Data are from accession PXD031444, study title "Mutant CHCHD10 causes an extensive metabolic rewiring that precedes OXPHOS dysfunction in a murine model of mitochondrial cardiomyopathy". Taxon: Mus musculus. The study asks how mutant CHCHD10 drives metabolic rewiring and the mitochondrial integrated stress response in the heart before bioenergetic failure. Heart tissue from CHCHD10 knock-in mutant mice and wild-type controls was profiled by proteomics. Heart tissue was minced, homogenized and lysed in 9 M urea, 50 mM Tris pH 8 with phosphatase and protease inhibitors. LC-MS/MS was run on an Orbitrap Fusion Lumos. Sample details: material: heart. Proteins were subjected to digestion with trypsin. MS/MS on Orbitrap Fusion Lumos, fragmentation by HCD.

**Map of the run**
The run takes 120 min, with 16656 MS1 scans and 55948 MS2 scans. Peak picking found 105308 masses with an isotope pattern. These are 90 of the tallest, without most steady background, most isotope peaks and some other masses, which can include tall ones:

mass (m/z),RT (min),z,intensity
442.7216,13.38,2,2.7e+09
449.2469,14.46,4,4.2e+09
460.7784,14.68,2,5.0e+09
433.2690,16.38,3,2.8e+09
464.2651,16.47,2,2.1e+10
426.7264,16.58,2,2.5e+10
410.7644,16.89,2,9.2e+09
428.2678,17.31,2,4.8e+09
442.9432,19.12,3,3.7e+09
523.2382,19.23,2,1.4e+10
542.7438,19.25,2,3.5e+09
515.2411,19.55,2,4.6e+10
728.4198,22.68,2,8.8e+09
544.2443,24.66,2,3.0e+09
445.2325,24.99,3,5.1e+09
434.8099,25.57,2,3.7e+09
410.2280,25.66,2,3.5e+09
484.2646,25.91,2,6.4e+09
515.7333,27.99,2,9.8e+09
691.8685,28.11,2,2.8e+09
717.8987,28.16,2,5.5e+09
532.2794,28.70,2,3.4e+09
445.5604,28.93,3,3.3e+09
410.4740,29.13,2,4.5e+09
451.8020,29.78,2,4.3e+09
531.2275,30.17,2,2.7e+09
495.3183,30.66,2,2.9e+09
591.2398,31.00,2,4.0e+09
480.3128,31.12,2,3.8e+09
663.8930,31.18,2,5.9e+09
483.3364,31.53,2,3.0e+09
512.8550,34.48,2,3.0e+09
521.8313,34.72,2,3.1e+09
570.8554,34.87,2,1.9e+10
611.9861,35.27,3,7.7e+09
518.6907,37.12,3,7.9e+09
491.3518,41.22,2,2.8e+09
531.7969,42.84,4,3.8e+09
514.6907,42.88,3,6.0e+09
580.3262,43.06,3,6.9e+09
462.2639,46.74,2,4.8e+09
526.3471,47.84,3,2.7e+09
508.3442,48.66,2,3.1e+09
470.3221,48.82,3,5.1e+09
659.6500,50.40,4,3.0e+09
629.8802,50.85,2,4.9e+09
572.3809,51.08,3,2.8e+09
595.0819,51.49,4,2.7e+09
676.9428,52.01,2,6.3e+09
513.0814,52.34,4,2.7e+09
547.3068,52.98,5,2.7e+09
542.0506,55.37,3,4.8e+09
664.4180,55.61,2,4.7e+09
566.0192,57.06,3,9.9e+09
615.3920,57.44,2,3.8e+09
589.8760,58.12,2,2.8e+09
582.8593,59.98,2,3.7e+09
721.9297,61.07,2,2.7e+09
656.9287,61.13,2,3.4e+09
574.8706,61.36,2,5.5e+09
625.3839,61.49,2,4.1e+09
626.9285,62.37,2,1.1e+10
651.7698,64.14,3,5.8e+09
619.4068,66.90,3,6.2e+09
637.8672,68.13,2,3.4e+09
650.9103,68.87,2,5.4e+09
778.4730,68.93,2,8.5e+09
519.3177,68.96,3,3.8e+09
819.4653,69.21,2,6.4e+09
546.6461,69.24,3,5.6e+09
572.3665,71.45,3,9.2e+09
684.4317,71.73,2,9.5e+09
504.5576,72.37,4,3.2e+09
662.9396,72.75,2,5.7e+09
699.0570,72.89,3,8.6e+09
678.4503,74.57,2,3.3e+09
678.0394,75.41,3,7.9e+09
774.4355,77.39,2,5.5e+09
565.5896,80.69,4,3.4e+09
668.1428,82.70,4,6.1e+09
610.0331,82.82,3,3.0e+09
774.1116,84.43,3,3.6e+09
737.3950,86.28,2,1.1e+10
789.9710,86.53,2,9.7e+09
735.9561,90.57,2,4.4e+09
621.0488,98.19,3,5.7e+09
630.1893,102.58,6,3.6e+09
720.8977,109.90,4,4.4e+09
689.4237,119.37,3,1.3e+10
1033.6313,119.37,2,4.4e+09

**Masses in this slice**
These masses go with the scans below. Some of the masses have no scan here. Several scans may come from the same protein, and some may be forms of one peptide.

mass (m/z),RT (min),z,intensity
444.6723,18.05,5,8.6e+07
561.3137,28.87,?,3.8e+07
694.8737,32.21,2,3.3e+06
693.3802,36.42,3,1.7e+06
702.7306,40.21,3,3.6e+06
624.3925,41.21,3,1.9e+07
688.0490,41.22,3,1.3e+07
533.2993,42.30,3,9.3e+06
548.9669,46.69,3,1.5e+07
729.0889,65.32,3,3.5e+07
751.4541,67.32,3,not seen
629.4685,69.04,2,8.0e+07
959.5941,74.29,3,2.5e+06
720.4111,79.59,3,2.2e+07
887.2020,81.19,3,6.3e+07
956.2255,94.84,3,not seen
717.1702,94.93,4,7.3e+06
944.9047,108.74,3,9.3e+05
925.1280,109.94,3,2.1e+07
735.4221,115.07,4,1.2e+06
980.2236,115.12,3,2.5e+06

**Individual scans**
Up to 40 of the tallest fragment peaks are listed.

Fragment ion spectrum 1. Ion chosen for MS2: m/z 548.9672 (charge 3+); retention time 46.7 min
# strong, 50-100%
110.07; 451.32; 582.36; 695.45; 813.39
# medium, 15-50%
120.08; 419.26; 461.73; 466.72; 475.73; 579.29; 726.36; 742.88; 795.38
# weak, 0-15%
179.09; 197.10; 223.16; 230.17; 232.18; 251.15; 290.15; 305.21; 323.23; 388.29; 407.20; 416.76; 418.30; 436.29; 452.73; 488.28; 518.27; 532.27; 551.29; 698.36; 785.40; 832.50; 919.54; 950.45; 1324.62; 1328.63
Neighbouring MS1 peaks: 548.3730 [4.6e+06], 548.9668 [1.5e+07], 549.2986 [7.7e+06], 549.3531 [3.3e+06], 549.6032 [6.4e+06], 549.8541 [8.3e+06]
Candidate: (tmtpro)-NC(cam)FSHLMK(tmtpro) (0.99)
Ions assigned: y2 = 582.36, imm(H) = 110.07, b4 = 813.39, y1 = 451.32, y3 = 695.45, b5++ = 475.73, b2 = 579.29, b3 = 726.36, b4-H2O = 795.38, imm(F) = 120.08, b5-H2O++ = 466.72, b1 = 419.26, tag ion = 305.21, a4 = 785.40, a3 = 698.36, y4 = 832.50, b5 = 950.45, b6++ = 532.27, internal-HL = 251.15, y4++ = 416.76, internal-HL-CO = 223.16, a2 = 551.29, y5 = 919.54

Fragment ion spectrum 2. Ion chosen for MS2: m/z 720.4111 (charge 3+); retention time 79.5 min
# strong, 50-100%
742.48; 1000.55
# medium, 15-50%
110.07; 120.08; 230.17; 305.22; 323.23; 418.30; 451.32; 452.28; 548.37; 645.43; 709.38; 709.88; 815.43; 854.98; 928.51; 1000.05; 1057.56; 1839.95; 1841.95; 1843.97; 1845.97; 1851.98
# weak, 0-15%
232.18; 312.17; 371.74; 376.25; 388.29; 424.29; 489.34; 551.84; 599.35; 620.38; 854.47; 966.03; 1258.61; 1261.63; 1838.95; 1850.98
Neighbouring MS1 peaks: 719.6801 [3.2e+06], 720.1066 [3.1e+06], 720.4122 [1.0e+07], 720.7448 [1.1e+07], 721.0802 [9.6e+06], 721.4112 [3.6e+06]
Candidate: (tmtpro)-FFSELEFGRPPPK(tmtpro) (0.99)
Ions assigned: y4 = 742.48, y2 = 548.37, y3 = 645.43, b9++ 13C = 709.88, tag ion = 305.22, y1 = 451.32, b9++ = 709.38, b1 = 452.28, b4 = 815.43, b5 = 928.51, b6 = 1057.56, y12++ 13C = 854.98, imm(F) = 120.08, a1 = 424.29, b2 = 599.35, y7++ = 551.84, y4++ = 371.74, y12++ = 854.47

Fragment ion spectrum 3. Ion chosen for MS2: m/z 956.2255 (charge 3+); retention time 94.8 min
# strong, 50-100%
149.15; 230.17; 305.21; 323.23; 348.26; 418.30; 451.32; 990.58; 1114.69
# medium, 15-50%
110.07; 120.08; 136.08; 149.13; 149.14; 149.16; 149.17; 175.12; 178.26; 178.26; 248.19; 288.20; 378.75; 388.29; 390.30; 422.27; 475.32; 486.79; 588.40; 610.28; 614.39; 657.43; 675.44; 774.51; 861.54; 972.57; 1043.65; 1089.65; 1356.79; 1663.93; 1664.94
Candidate: (tmtpro)-IGLSVSEVISGYEIAC(cam)K(tmtpro)K(tmtpro) at M+1 (0.99)
Ions assigned: b1 = 418.30, tag ion = 305.21, b7 = 990.58, y1 = 451.32, y4 = 1114.69, b3 = 588.40, b8 = 1089.65, a1 = 390.30, b4 = 675.44, b2 = 475.32, y3 = 1043.65, imm(Y) = 136.08, b5 = 774.51, b4-H2O = 657.43, y9 13C = 1664.94, b7-H2O = 972.57, y9 = 1663.93, b6 = 861.54, y5++ = 614.39

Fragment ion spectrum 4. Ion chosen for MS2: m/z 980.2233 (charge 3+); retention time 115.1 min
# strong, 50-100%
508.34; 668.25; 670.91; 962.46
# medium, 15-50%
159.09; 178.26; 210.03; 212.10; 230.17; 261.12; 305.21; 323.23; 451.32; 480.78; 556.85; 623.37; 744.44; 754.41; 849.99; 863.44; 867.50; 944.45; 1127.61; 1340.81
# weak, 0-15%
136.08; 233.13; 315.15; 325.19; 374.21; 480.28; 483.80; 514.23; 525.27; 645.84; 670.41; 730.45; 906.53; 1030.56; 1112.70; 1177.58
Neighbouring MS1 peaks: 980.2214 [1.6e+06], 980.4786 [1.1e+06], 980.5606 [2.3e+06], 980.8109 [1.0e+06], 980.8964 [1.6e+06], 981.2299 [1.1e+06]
Candidate: (tmtpro)-FK(tmtpro)LDLDFPNLPYLMDGK(tmtpro) (0.99)
Ions assigned: b6++ = 670.91, y2 = 508.34, y7 = 1127.61, b9++ = 849.99, b7++ = 744.44, y4 = 754.41, y3 = 623.37, y1 = 451.32, b4++ = 556.85, tag ion = 305.21, b6 = 1340.81, internal-PN = 212.10, y5 = 867.50, internal-PY = 261.12, internal-PY-CO = 233.13, internal-LPY = 374.21, imm(Y) = 136.08, internal-PNL = 325.19, y6 = 1030.56, b10++ = 906.53, b4 = 1112.70

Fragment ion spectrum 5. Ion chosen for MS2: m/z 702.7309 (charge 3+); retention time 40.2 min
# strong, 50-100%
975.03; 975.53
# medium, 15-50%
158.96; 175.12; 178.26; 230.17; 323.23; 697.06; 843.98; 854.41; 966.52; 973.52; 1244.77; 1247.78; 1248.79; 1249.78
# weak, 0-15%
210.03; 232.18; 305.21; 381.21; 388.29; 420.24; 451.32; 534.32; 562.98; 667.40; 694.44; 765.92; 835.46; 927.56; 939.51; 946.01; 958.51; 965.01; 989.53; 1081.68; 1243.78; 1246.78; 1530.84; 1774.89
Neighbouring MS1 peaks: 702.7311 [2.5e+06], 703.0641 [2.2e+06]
Candidate: (tmtpro)-DRPFK(tmtpro)PYNFSAR (0.90)
Ions assigned: y1 = 175.12, prec-NH3+++ = 697.06, y11++ = 843.98, y7 = 854.41, y10++ = 765.92, tag ion = 305.21, y11-NH3++ = 835.46, b1 = 420.24, y10 = 1530.84, y11+++ = 562.98

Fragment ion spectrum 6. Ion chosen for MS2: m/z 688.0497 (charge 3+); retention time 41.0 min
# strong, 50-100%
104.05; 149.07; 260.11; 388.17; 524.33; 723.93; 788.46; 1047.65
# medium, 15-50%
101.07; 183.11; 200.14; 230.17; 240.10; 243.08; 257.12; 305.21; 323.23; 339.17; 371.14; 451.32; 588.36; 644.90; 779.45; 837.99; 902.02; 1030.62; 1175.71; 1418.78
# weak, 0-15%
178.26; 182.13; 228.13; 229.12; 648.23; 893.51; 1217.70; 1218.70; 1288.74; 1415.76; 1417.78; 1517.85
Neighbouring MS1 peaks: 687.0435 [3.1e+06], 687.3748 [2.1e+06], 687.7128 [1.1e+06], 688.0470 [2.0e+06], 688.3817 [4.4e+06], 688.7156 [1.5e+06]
Candidate: MQQVEASLQPETLRK(tmtpro) (0.99)
Ions assigned: b2 = 260.11, y11++ = 788.46, y6 = 1047.65, imm(M) = 104.05, y10++ = 723.93, b3 = 388.17, y6++ = 524.33, y12++ = 837.99, b2-NH3 = 243.08, imm(Q) = 101.07, y8++ = 644.90, internal-QV-CO = 200.14, y1 = 451.32, y7++ = 588.36, y6-NH3 = 1030.62, internal-QQ = 257.12, tag ion = 305.21, b3-NH3 = 371.14, y7 = 1175.71, y13++ = 902.02, y11-H2O++ = 779.45, y13-NH3++ = 893.51, internal-QV = 228.13, internal-VE = 229.12

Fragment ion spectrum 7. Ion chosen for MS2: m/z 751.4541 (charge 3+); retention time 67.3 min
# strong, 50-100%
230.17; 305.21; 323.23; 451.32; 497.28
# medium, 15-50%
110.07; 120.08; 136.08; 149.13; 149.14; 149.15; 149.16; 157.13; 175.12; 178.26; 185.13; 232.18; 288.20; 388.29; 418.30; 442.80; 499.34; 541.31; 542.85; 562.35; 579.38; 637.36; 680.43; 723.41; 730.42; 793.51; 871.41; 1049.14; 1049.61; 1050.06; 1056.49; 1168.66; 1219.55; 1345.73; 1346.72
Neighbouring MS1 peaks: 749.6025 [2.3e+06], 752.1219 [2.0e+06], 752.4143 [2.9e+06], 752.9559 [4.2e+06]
Candidate: (tmtpro)-K(tmtpro)FLSPYDLTQK(tmtpro) (0.99)
Ions assigned: y1 = 451.32, tag ion = 305.21, b7++ = 730.42, y3 = 680.43, imm(Y) = 136.08, imm(F) = 120.08, b4++ = 542.85, b3++ = 499.34, y2 = 579.38, y4 = 793.51, y2-NH3 = 562.35, y7 = 1168.66, b2++ = 442.80

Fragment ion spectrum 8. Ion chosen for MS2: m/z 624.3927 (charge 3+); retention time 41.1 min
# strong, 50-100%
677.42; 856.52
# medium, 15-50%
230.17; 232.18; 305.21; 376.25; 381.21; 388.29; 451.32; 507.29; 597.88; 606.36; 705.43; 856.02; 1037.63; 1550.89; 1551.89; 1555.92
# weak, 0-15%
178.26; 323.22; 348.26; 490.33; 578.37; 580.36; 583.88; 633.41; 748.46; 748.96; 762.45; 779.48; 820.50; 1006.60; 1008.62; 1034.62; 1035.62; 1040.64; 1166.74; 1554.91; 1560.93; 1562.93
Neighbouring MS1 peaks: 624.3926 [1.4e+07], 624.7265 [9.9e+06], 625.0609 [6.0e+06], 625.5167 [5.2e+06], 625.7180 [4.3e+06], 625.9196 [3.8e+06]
Candidate: (tmtpro)-AMVVGK(tmtpro)PEK(tmtpro) (0.99)
Ions assigned: y3 = 677.42, b3 = 606.36, b2 = 507.29, tag ion = 305.21, b1 = 376.25, y1 = 451.32, b4 = 705.43, b6++ = 597.88, y5++ = 583.88, y6++ = 633.41, internal-GK(tmtpro) = 490.33, y5 = 1166.74, b5 = 762.45, a1 = 348.26, y8++ 13C = 748.96, y2 = 580.36, a3 = 578.37, y8++ = 748.46

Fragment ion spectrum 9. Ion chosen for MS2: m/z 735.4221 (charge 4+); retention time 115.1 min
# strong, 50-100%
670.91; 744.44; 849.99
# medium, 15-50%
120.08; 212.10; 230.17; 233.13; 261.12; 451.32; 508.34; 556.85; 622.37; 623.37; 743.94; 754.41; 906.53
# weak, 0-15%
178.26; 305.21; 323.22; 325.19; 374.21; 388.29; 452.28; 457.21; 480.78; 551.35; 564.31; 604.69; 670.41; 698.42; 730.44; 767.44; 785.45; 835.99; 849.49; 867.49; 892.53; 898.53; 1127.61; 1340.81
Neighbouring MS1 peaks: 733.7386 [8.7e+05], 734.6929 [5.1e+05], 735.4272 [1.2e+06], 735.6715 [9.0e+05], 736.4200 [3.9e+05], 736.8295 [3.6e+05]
The same neutral mass as scan 4, at another charge and at about the same time. Shared peaks include scan 4's b9++, b10++, y1, y2, y3, y4, y5 and y7.
Candidate: (tmtpro)-FK(tmtpro)LDLDFPNLPYLMDGK(tmtpro) (0.99)
Ions assigned: b6++ = 670.91, b7++ = 744.44, b9++ = 849.99, y3 = 623.37, y4 = 754.41, y2 = 508.34, b10++ = 906.53, internal-PY-CO = 233.13, b4++ = 556.85, internal-PY = 261.12, internal-PN = 212.10, imm(F) = 120.08, y1 = 451.32, tag ion = 305.21, y5 = 867.49, internal-LPY = 374.21, y7 = 1127.61, b1 = 452.28, y7++ = 564.31, internal-PNL = 325.19, b6 = 1340.81

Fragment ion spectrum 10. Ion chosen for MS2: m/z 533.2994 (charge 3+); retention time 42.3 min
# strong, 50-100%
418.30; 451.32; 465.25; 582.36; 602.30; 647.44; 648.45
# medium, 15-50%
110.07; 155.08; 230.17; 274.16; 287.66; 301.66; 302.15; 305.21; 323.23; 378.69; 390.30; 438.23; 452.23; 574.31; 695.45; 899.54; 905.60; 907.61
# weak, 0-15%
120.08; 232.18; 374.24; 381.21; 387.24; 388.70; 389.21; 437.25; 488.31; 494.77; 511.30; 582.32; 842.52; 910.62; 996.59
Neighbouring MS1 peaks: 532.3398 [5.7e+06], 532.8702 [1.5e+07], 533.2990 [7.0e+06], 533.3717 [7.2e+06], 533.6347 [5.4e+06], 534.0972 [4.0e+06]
Candidate: (tmtpro)-C(cam)HPGFIMK(tmtpro) (0.99)
Ions assigned: b2 = 602.30, y2 = 582.36, y1 = 451.32, b1 = 465.25, b4++ = 378.69, a2 = 574.31, imm(H) = 110.07, internal-PGF = 302.15, tag ion = 305.21, y3 = 695.45, internal-PG = 155.08, b5++ = 452.23, b2++ = 301.66, y5 = 899.54, imm(F) = 120.08, a1 = 437.25, y6 = 996.59, y4 = 842.52

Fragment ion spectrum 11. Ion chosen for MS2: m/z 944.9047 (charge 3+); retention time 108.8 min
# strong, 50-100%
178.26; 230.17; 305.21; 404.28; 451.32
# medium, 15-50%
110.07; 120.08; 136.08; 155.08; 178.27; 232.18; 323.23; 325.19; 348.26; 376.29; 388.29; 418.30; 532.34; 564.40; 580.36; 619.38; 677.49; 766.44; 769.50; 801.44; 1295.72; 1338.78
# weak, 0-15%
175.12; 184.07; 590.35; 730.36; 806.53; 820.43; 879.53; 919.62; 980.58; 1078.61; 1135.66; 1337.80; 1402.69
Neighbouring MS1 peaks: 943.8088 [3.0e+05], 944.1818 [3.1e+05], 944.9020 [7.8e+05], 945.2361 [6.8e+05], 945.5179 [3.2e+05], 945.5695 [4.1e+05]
Candidate: (tmtpro)-VQSFLTSLDGEK(tmtpro)LELLK(tmtpro) (0.99)
Ions assigned: y1 = 451.32, tag ion = 305.21, b1 = 404.28, y2 = 564.40, b4 = 766.44, a1 = 376.29, imm(F) = 120.08, y3 = 677.49, b2 = 532.34, b3 = 619.38, b9 = 1295.72, y8++ = 769.50, b5 = 879.53, b14++ = 1078.61, y5 = 919.62, y4 = 806.53, b6 = 980.58

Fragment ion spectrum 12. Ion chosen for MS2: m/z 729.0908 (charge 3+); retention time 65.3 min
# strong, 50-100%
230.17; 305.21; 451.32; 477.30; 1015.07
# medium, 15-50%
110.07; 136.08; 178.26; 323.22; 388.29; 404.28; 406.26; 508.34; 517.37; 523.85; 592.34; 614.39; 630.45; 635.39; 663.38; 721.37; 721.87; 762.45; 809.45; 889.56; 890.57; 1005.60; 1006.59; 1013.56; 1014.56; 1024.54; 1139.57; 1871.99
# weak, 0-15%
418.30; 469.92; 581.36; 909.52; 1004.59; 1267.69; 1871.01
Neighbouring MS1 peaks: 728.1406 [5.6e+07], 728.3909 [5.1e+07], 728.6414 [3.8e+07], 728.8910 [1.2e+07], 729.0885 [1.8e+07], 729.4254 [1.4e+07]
Candidate: (tmtpro)-TAWVFDDK(tmtpro)YK(tmtpro) (0.99)
Ions assigned: y1 = 451.32, tag ion = 305.21, b2 = 477.30, b3 = 663.38, b1 = 406.26, b4 = 762.45, y2 = 614.39, b6 = 1024.54, a3 = 635.39, y3++ = 523.85, b7 = 1139.57, imm(Y) = 136.08, y4++ = 581.36, b5 = 909.52

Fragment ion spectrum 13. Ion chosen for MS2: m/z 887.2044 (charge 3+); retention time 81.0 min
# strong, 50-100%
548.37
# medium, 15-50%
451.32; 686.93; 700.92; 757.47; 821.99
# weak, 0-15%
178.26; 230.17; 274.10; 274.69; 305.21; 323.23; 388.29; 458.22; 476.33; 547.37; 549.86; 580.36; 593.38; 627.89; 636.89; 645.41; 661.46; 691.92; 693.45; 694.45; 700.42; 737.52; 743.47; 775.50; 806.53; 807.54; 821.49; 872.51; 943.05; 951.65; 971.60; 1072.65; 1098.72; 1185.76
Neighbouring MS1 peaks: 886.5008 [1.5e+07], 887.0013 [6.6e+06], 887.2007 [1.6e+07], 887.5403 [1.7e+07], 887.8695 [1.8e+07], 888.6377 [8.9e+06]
Candidate: (tmtpro)-K(tmtpro)TLFSSQIEELNLPK(tmtpro) (0.99)
Ions assigned: y2 = 548.37, b7++ = 700.92, b9++ = 821.99, y1 = 451.32, b8++ = 757.47, b7-H2O++ = 691.92, tag ion = 305.21, b4++ = 549.86, y3 = 661.46, b6++ = 636.89, y4 = 775.50, b5++ = 593.38, b3++ = 476.33, b11++ = 943.05, b6-H2O++ = 627.89, b1 = 737.52, internal-SQIE = 458.22, b4 = 1098.72, y2++ = 274.69, b5 = 1185.76, b3 = 951.65

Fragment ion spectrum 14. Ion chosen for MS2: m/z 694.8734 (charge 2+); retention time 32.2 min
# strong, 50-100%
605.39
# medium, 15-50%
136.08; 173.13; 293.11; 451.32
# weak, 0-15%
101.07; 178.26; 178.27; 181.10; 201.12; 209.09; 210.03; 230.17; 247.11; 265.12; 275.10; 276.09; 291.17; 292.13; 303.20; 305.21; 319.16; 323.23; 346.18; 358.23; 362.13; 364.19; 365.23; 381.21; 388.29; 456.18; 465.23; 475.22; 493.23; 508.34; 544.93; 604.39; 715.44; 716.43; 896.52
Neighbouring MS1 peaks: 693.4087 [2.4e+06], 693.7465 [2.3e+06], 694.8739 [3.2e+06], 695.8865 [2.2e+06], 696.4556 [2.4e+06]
Candidate: SIYEYQPGK(tmtpro) (0.99)
Ions assigned: y3 = 605.39, imm(Y) = 136.08, internal-YE = 293.11, a2 = 173.13, y1 = 451.32, y2 = 508.34, internal-YE-CO = 265.12, b2 = 201.12, y4-NH3 = 716.43, b3 = 364.19, internal-YQ = 292.13, b4 = 493.23, internal-YE-H2O = 275.10, tag ion = 305.21, y4-H2O = 715.44, b3-H2O = 346.18, b4-H2O = 475.22, internal-YEY = 456.18, y5 = 896.52, a4 = 465.23, imm(Q) = 101.07

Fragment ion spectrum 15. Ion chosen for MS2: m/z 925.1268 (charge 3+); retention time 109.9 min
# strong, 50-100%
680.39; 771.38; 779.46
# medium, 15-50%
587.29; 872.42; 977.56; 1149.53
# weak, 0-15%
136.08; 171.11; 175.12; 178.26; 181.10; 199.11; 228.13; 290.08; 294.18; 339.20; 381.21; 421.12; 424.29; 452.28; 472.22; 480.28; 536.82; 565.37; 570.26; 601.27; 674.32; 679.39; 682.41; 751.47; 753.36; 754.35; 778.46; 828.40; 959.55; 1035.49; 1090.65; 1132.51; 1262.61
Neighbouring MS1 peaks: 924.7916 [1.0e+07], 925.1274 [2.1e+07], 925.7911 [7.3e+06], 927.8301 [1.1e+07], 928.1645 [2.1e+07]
Candidate: (tmtpro)-FIDVPTLC(cam)EMLNYTPSPSNNR at M+1 (0.90)
Ions assigned: b4 = 779.46, b3 = 680.39, y7 = 771.38, y8 = 872.42, y10 = 1149.53, y5 = 587.29, b6 = 977.56, b6-H2O = 959.55, y9 = 1035.49, internal-PT-H2O = 181.10, internal-C(cam)E = 290.08, b1 = 452.28, b7 = 1090.65, b2 = 565.37, internal-PTLC(cam)E = 601.27, y5-NH3 = 570.26, y7-NH3 = 754.35, internal-PT = 199.11, a4 = 751.47, internal-C(cam)EM = 421.12, y1 = 175.12, y11 = 1262.61, imm(Y) = 136.08, y10-NH3 = 1132.51, y6 = 674.32, y7-H2O = 753.36, y4-H2O = 472.22, internal-PT-CO = 171.11, a1 = 424.29, internal-LN = 228.13

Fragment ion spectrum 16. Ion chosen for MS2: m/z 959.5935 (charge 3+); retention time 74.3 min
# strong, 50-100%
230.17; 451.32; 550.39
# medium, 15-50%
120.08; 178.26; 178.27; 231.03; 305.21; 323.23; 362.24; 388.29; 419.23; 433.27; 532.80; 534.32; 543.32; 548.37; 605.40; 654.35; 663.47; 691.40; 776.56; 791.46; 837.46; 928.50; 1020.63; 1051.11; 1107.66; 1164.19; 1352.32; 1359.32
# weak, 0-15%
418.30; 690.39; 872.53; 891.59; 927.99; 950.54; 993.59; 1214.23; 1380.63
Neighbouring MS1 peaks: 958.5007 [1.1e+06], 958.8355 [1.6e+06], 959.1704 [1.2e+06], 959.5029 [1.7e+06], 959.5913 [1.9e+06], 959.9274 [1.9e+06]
Candidate: no confident match
A peptide near this m/z would explain some peaks: (tmtpro)-THFFLNAGNLC(cam)NLNYGEGPK(tmtpro)/3 at m/z 958.84, with y1 = 451.32, b2 = 543.32, y2 = 548.37, y3 = 605.40, b3 = 690.39, y5 = 791.46, b4 = 837.46, b5 = 950.54

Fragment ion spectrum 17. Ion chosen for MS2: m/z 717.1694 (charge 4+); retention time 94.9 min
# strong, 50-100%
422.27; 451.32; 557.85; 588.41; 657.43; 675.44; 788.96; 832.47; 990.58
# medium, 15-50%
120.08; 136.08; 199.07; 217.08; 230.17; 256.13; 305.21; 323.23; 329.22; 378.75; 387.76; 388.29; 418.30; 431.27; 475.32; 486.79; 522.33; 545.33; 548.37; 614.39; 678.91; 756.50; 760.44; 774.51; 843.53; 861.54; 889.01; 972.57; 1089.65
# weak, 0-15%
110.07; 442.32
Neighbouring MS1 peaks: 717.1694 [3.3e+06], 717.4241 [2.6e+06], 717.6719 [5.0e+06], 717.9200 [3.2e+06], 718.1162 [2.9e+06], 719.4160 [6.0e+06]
Candidate: (tmtpro)-IGLSVSEVISGYEIAC(cam)K(tmtpro)K(tmtpro) (0.99)
Ions assigned: b7 = 990.58, y9++ = 832.47, b4 = 675.44, y8++ = 788.96, y4++ = 557.85, b3 = 588.41, y1 = 451.32, b4-H2O = 657.43, b5 = 774.51, b8 = 1089.65, y5++ = 614.39, y10++ = 889.01, y6++ = 678.91, y3++ = 522.33, b6-H2O = 843.53, y7++ = 760.44, imm(Y) = 136.08, b1 = 418.30, tag ion = 305.21, b6 = 861.54, internal-SE = 217.08, b7-H2O = 972.57, internal-SE-H2O = 199.07, b2 = 475.32, b5-H2O = 756.50, y2++ = 442.32

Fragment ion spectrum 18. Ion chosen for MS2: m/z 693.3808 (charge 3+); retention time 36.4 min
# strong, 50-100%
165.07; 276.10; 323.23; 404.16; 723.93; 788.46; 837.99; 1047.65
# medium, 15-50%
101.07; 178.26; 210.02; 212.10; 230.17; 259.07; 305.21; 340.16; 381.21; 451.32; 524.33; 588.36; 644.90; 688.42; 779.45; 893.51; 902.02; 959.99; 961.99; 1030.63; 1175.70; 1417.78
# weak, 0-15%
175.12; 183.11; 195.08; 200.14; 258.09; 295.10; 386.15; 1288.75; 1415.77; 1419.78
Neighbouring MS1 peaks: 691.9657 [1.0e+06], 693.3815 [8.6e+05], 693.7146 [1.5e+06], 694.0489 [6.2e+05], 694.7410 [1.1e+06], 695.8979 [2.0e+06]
Compared with scan 6, the neutral mass is about 15.99 Da heavier. Shared peaks include that scan's y6++, y7, y7++, y8++, y10++, y11++, y12++ and y13++. Moved by the same mass: scan 6's b2 to 276.10, b3 to 404.16.
Candidate: M(ox)QQVEASLQPETLRK(tmtpro) (0.99)
Ions assigned: y11++ = 788.46, y6 = 1047.65, y10++ = 723.93, b2 = 276.10, y12++ = 837.99, b3 = 404.16, y9++ = 688.42, y6++ = 524.33, y1 = 451.32, b2-NH3 = 259.07, y7++ = 588.36, b3-CH4SO = 340.16, y13-NH3++ = 893.51, imm(Q) = 101.07, y8++ = 644.90, b2-CH4SO = 212.10, y7 = 1175.70, y11-H2O++ = 779.45, tag ion = 305.21, y13++ = 902.02, y6-NH3 = 1030.63, b2-H2O = 258.09, b3-H2O = 386.15

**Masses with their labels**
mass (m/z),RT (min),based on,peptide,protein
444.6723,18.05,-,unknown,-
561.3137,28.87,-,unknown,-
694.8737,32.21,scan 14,SIYEYQPGK(tmtpro),Sorbs1
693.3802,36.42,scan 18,M(ox)QQVEASLQPETLRK(tmtpro),Serpina3k (or a close relative)
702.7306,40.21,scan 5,(tmtpro)-DRPFK(tmtpro)PYNFSAR,Farsa
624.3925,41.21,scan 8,(tmtpro)-AMVVGK(tmtpro)PEK(tmtpro),Hdhd2
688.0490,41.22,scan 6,MQQVEASLQPETLRK(tmtpro),Serpina3k (or a close relative)
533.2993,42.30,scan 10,(tmtpro)-C(cam)HPGFIMK(tmtpro),Cr1l
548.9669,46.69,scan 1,(tmtpro)-NC(cam)FSHLMK(tmtpro),Mpi
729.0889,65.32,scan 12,(tmtpro)-TAWVFDDK(tmtpro)YK(tmtpro),Eif2s1
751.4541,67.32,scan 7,(tmtpro)-K(tmtpro)FLSPYDLTQK(tmtpro),Mrpl16
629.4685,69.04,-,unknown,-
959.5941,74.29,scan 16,unknown,-
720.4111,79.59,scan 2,(tmtpro)-FFSELEFGRPPPK(tmtpro),a variant or close relative of Sorbs1
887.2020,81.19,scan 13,(tmtpro)-K(tmtpro)TLFSSQIEELNLPK(tmtpro),a variant or close relative of Serpina3k
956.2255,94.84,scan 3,(tmtpro)-IGLSVSEVISGYEIAC(cam)K(tmtpro)K(tmtpro) at M+1,Cct8
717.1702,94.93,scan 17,(tmtpro)-IGLSVSEVISGYEIAC(cam)K(tmtpro)K(tmtpro),Cct8
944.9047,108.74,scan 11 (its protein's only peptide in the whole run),(tmtpro)-VQSFLTSLDGEK(tmtpro)LELLK(tmtpro),Fam114a1 (rests on one peptide)
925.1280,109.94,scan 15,(tmtpro)-FIDVPTLC(cam)EMLNYTPSPSNNR at M+1,-
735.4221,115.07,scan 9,(tmtpro)-FK(tmtpro)LDLDFPNLPYLMDGK(tmtpro),Gstm5
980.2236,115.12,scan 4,(tmtpro)-FK(tmtpro)LDLDFPNLPYLMDGK(tmtpro),Gstm5

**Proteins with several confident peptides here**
- Scans 2 and 14: 2 peptides of Sorbin and SH3 domain-containing protein 1 (Sorbs1, Q62417) or of its close relatives.
- Scans 6, 13 and 18: 2 peptides of Serine protease inhibitor A3K (Serpina3k, P07759) or of its close relatives.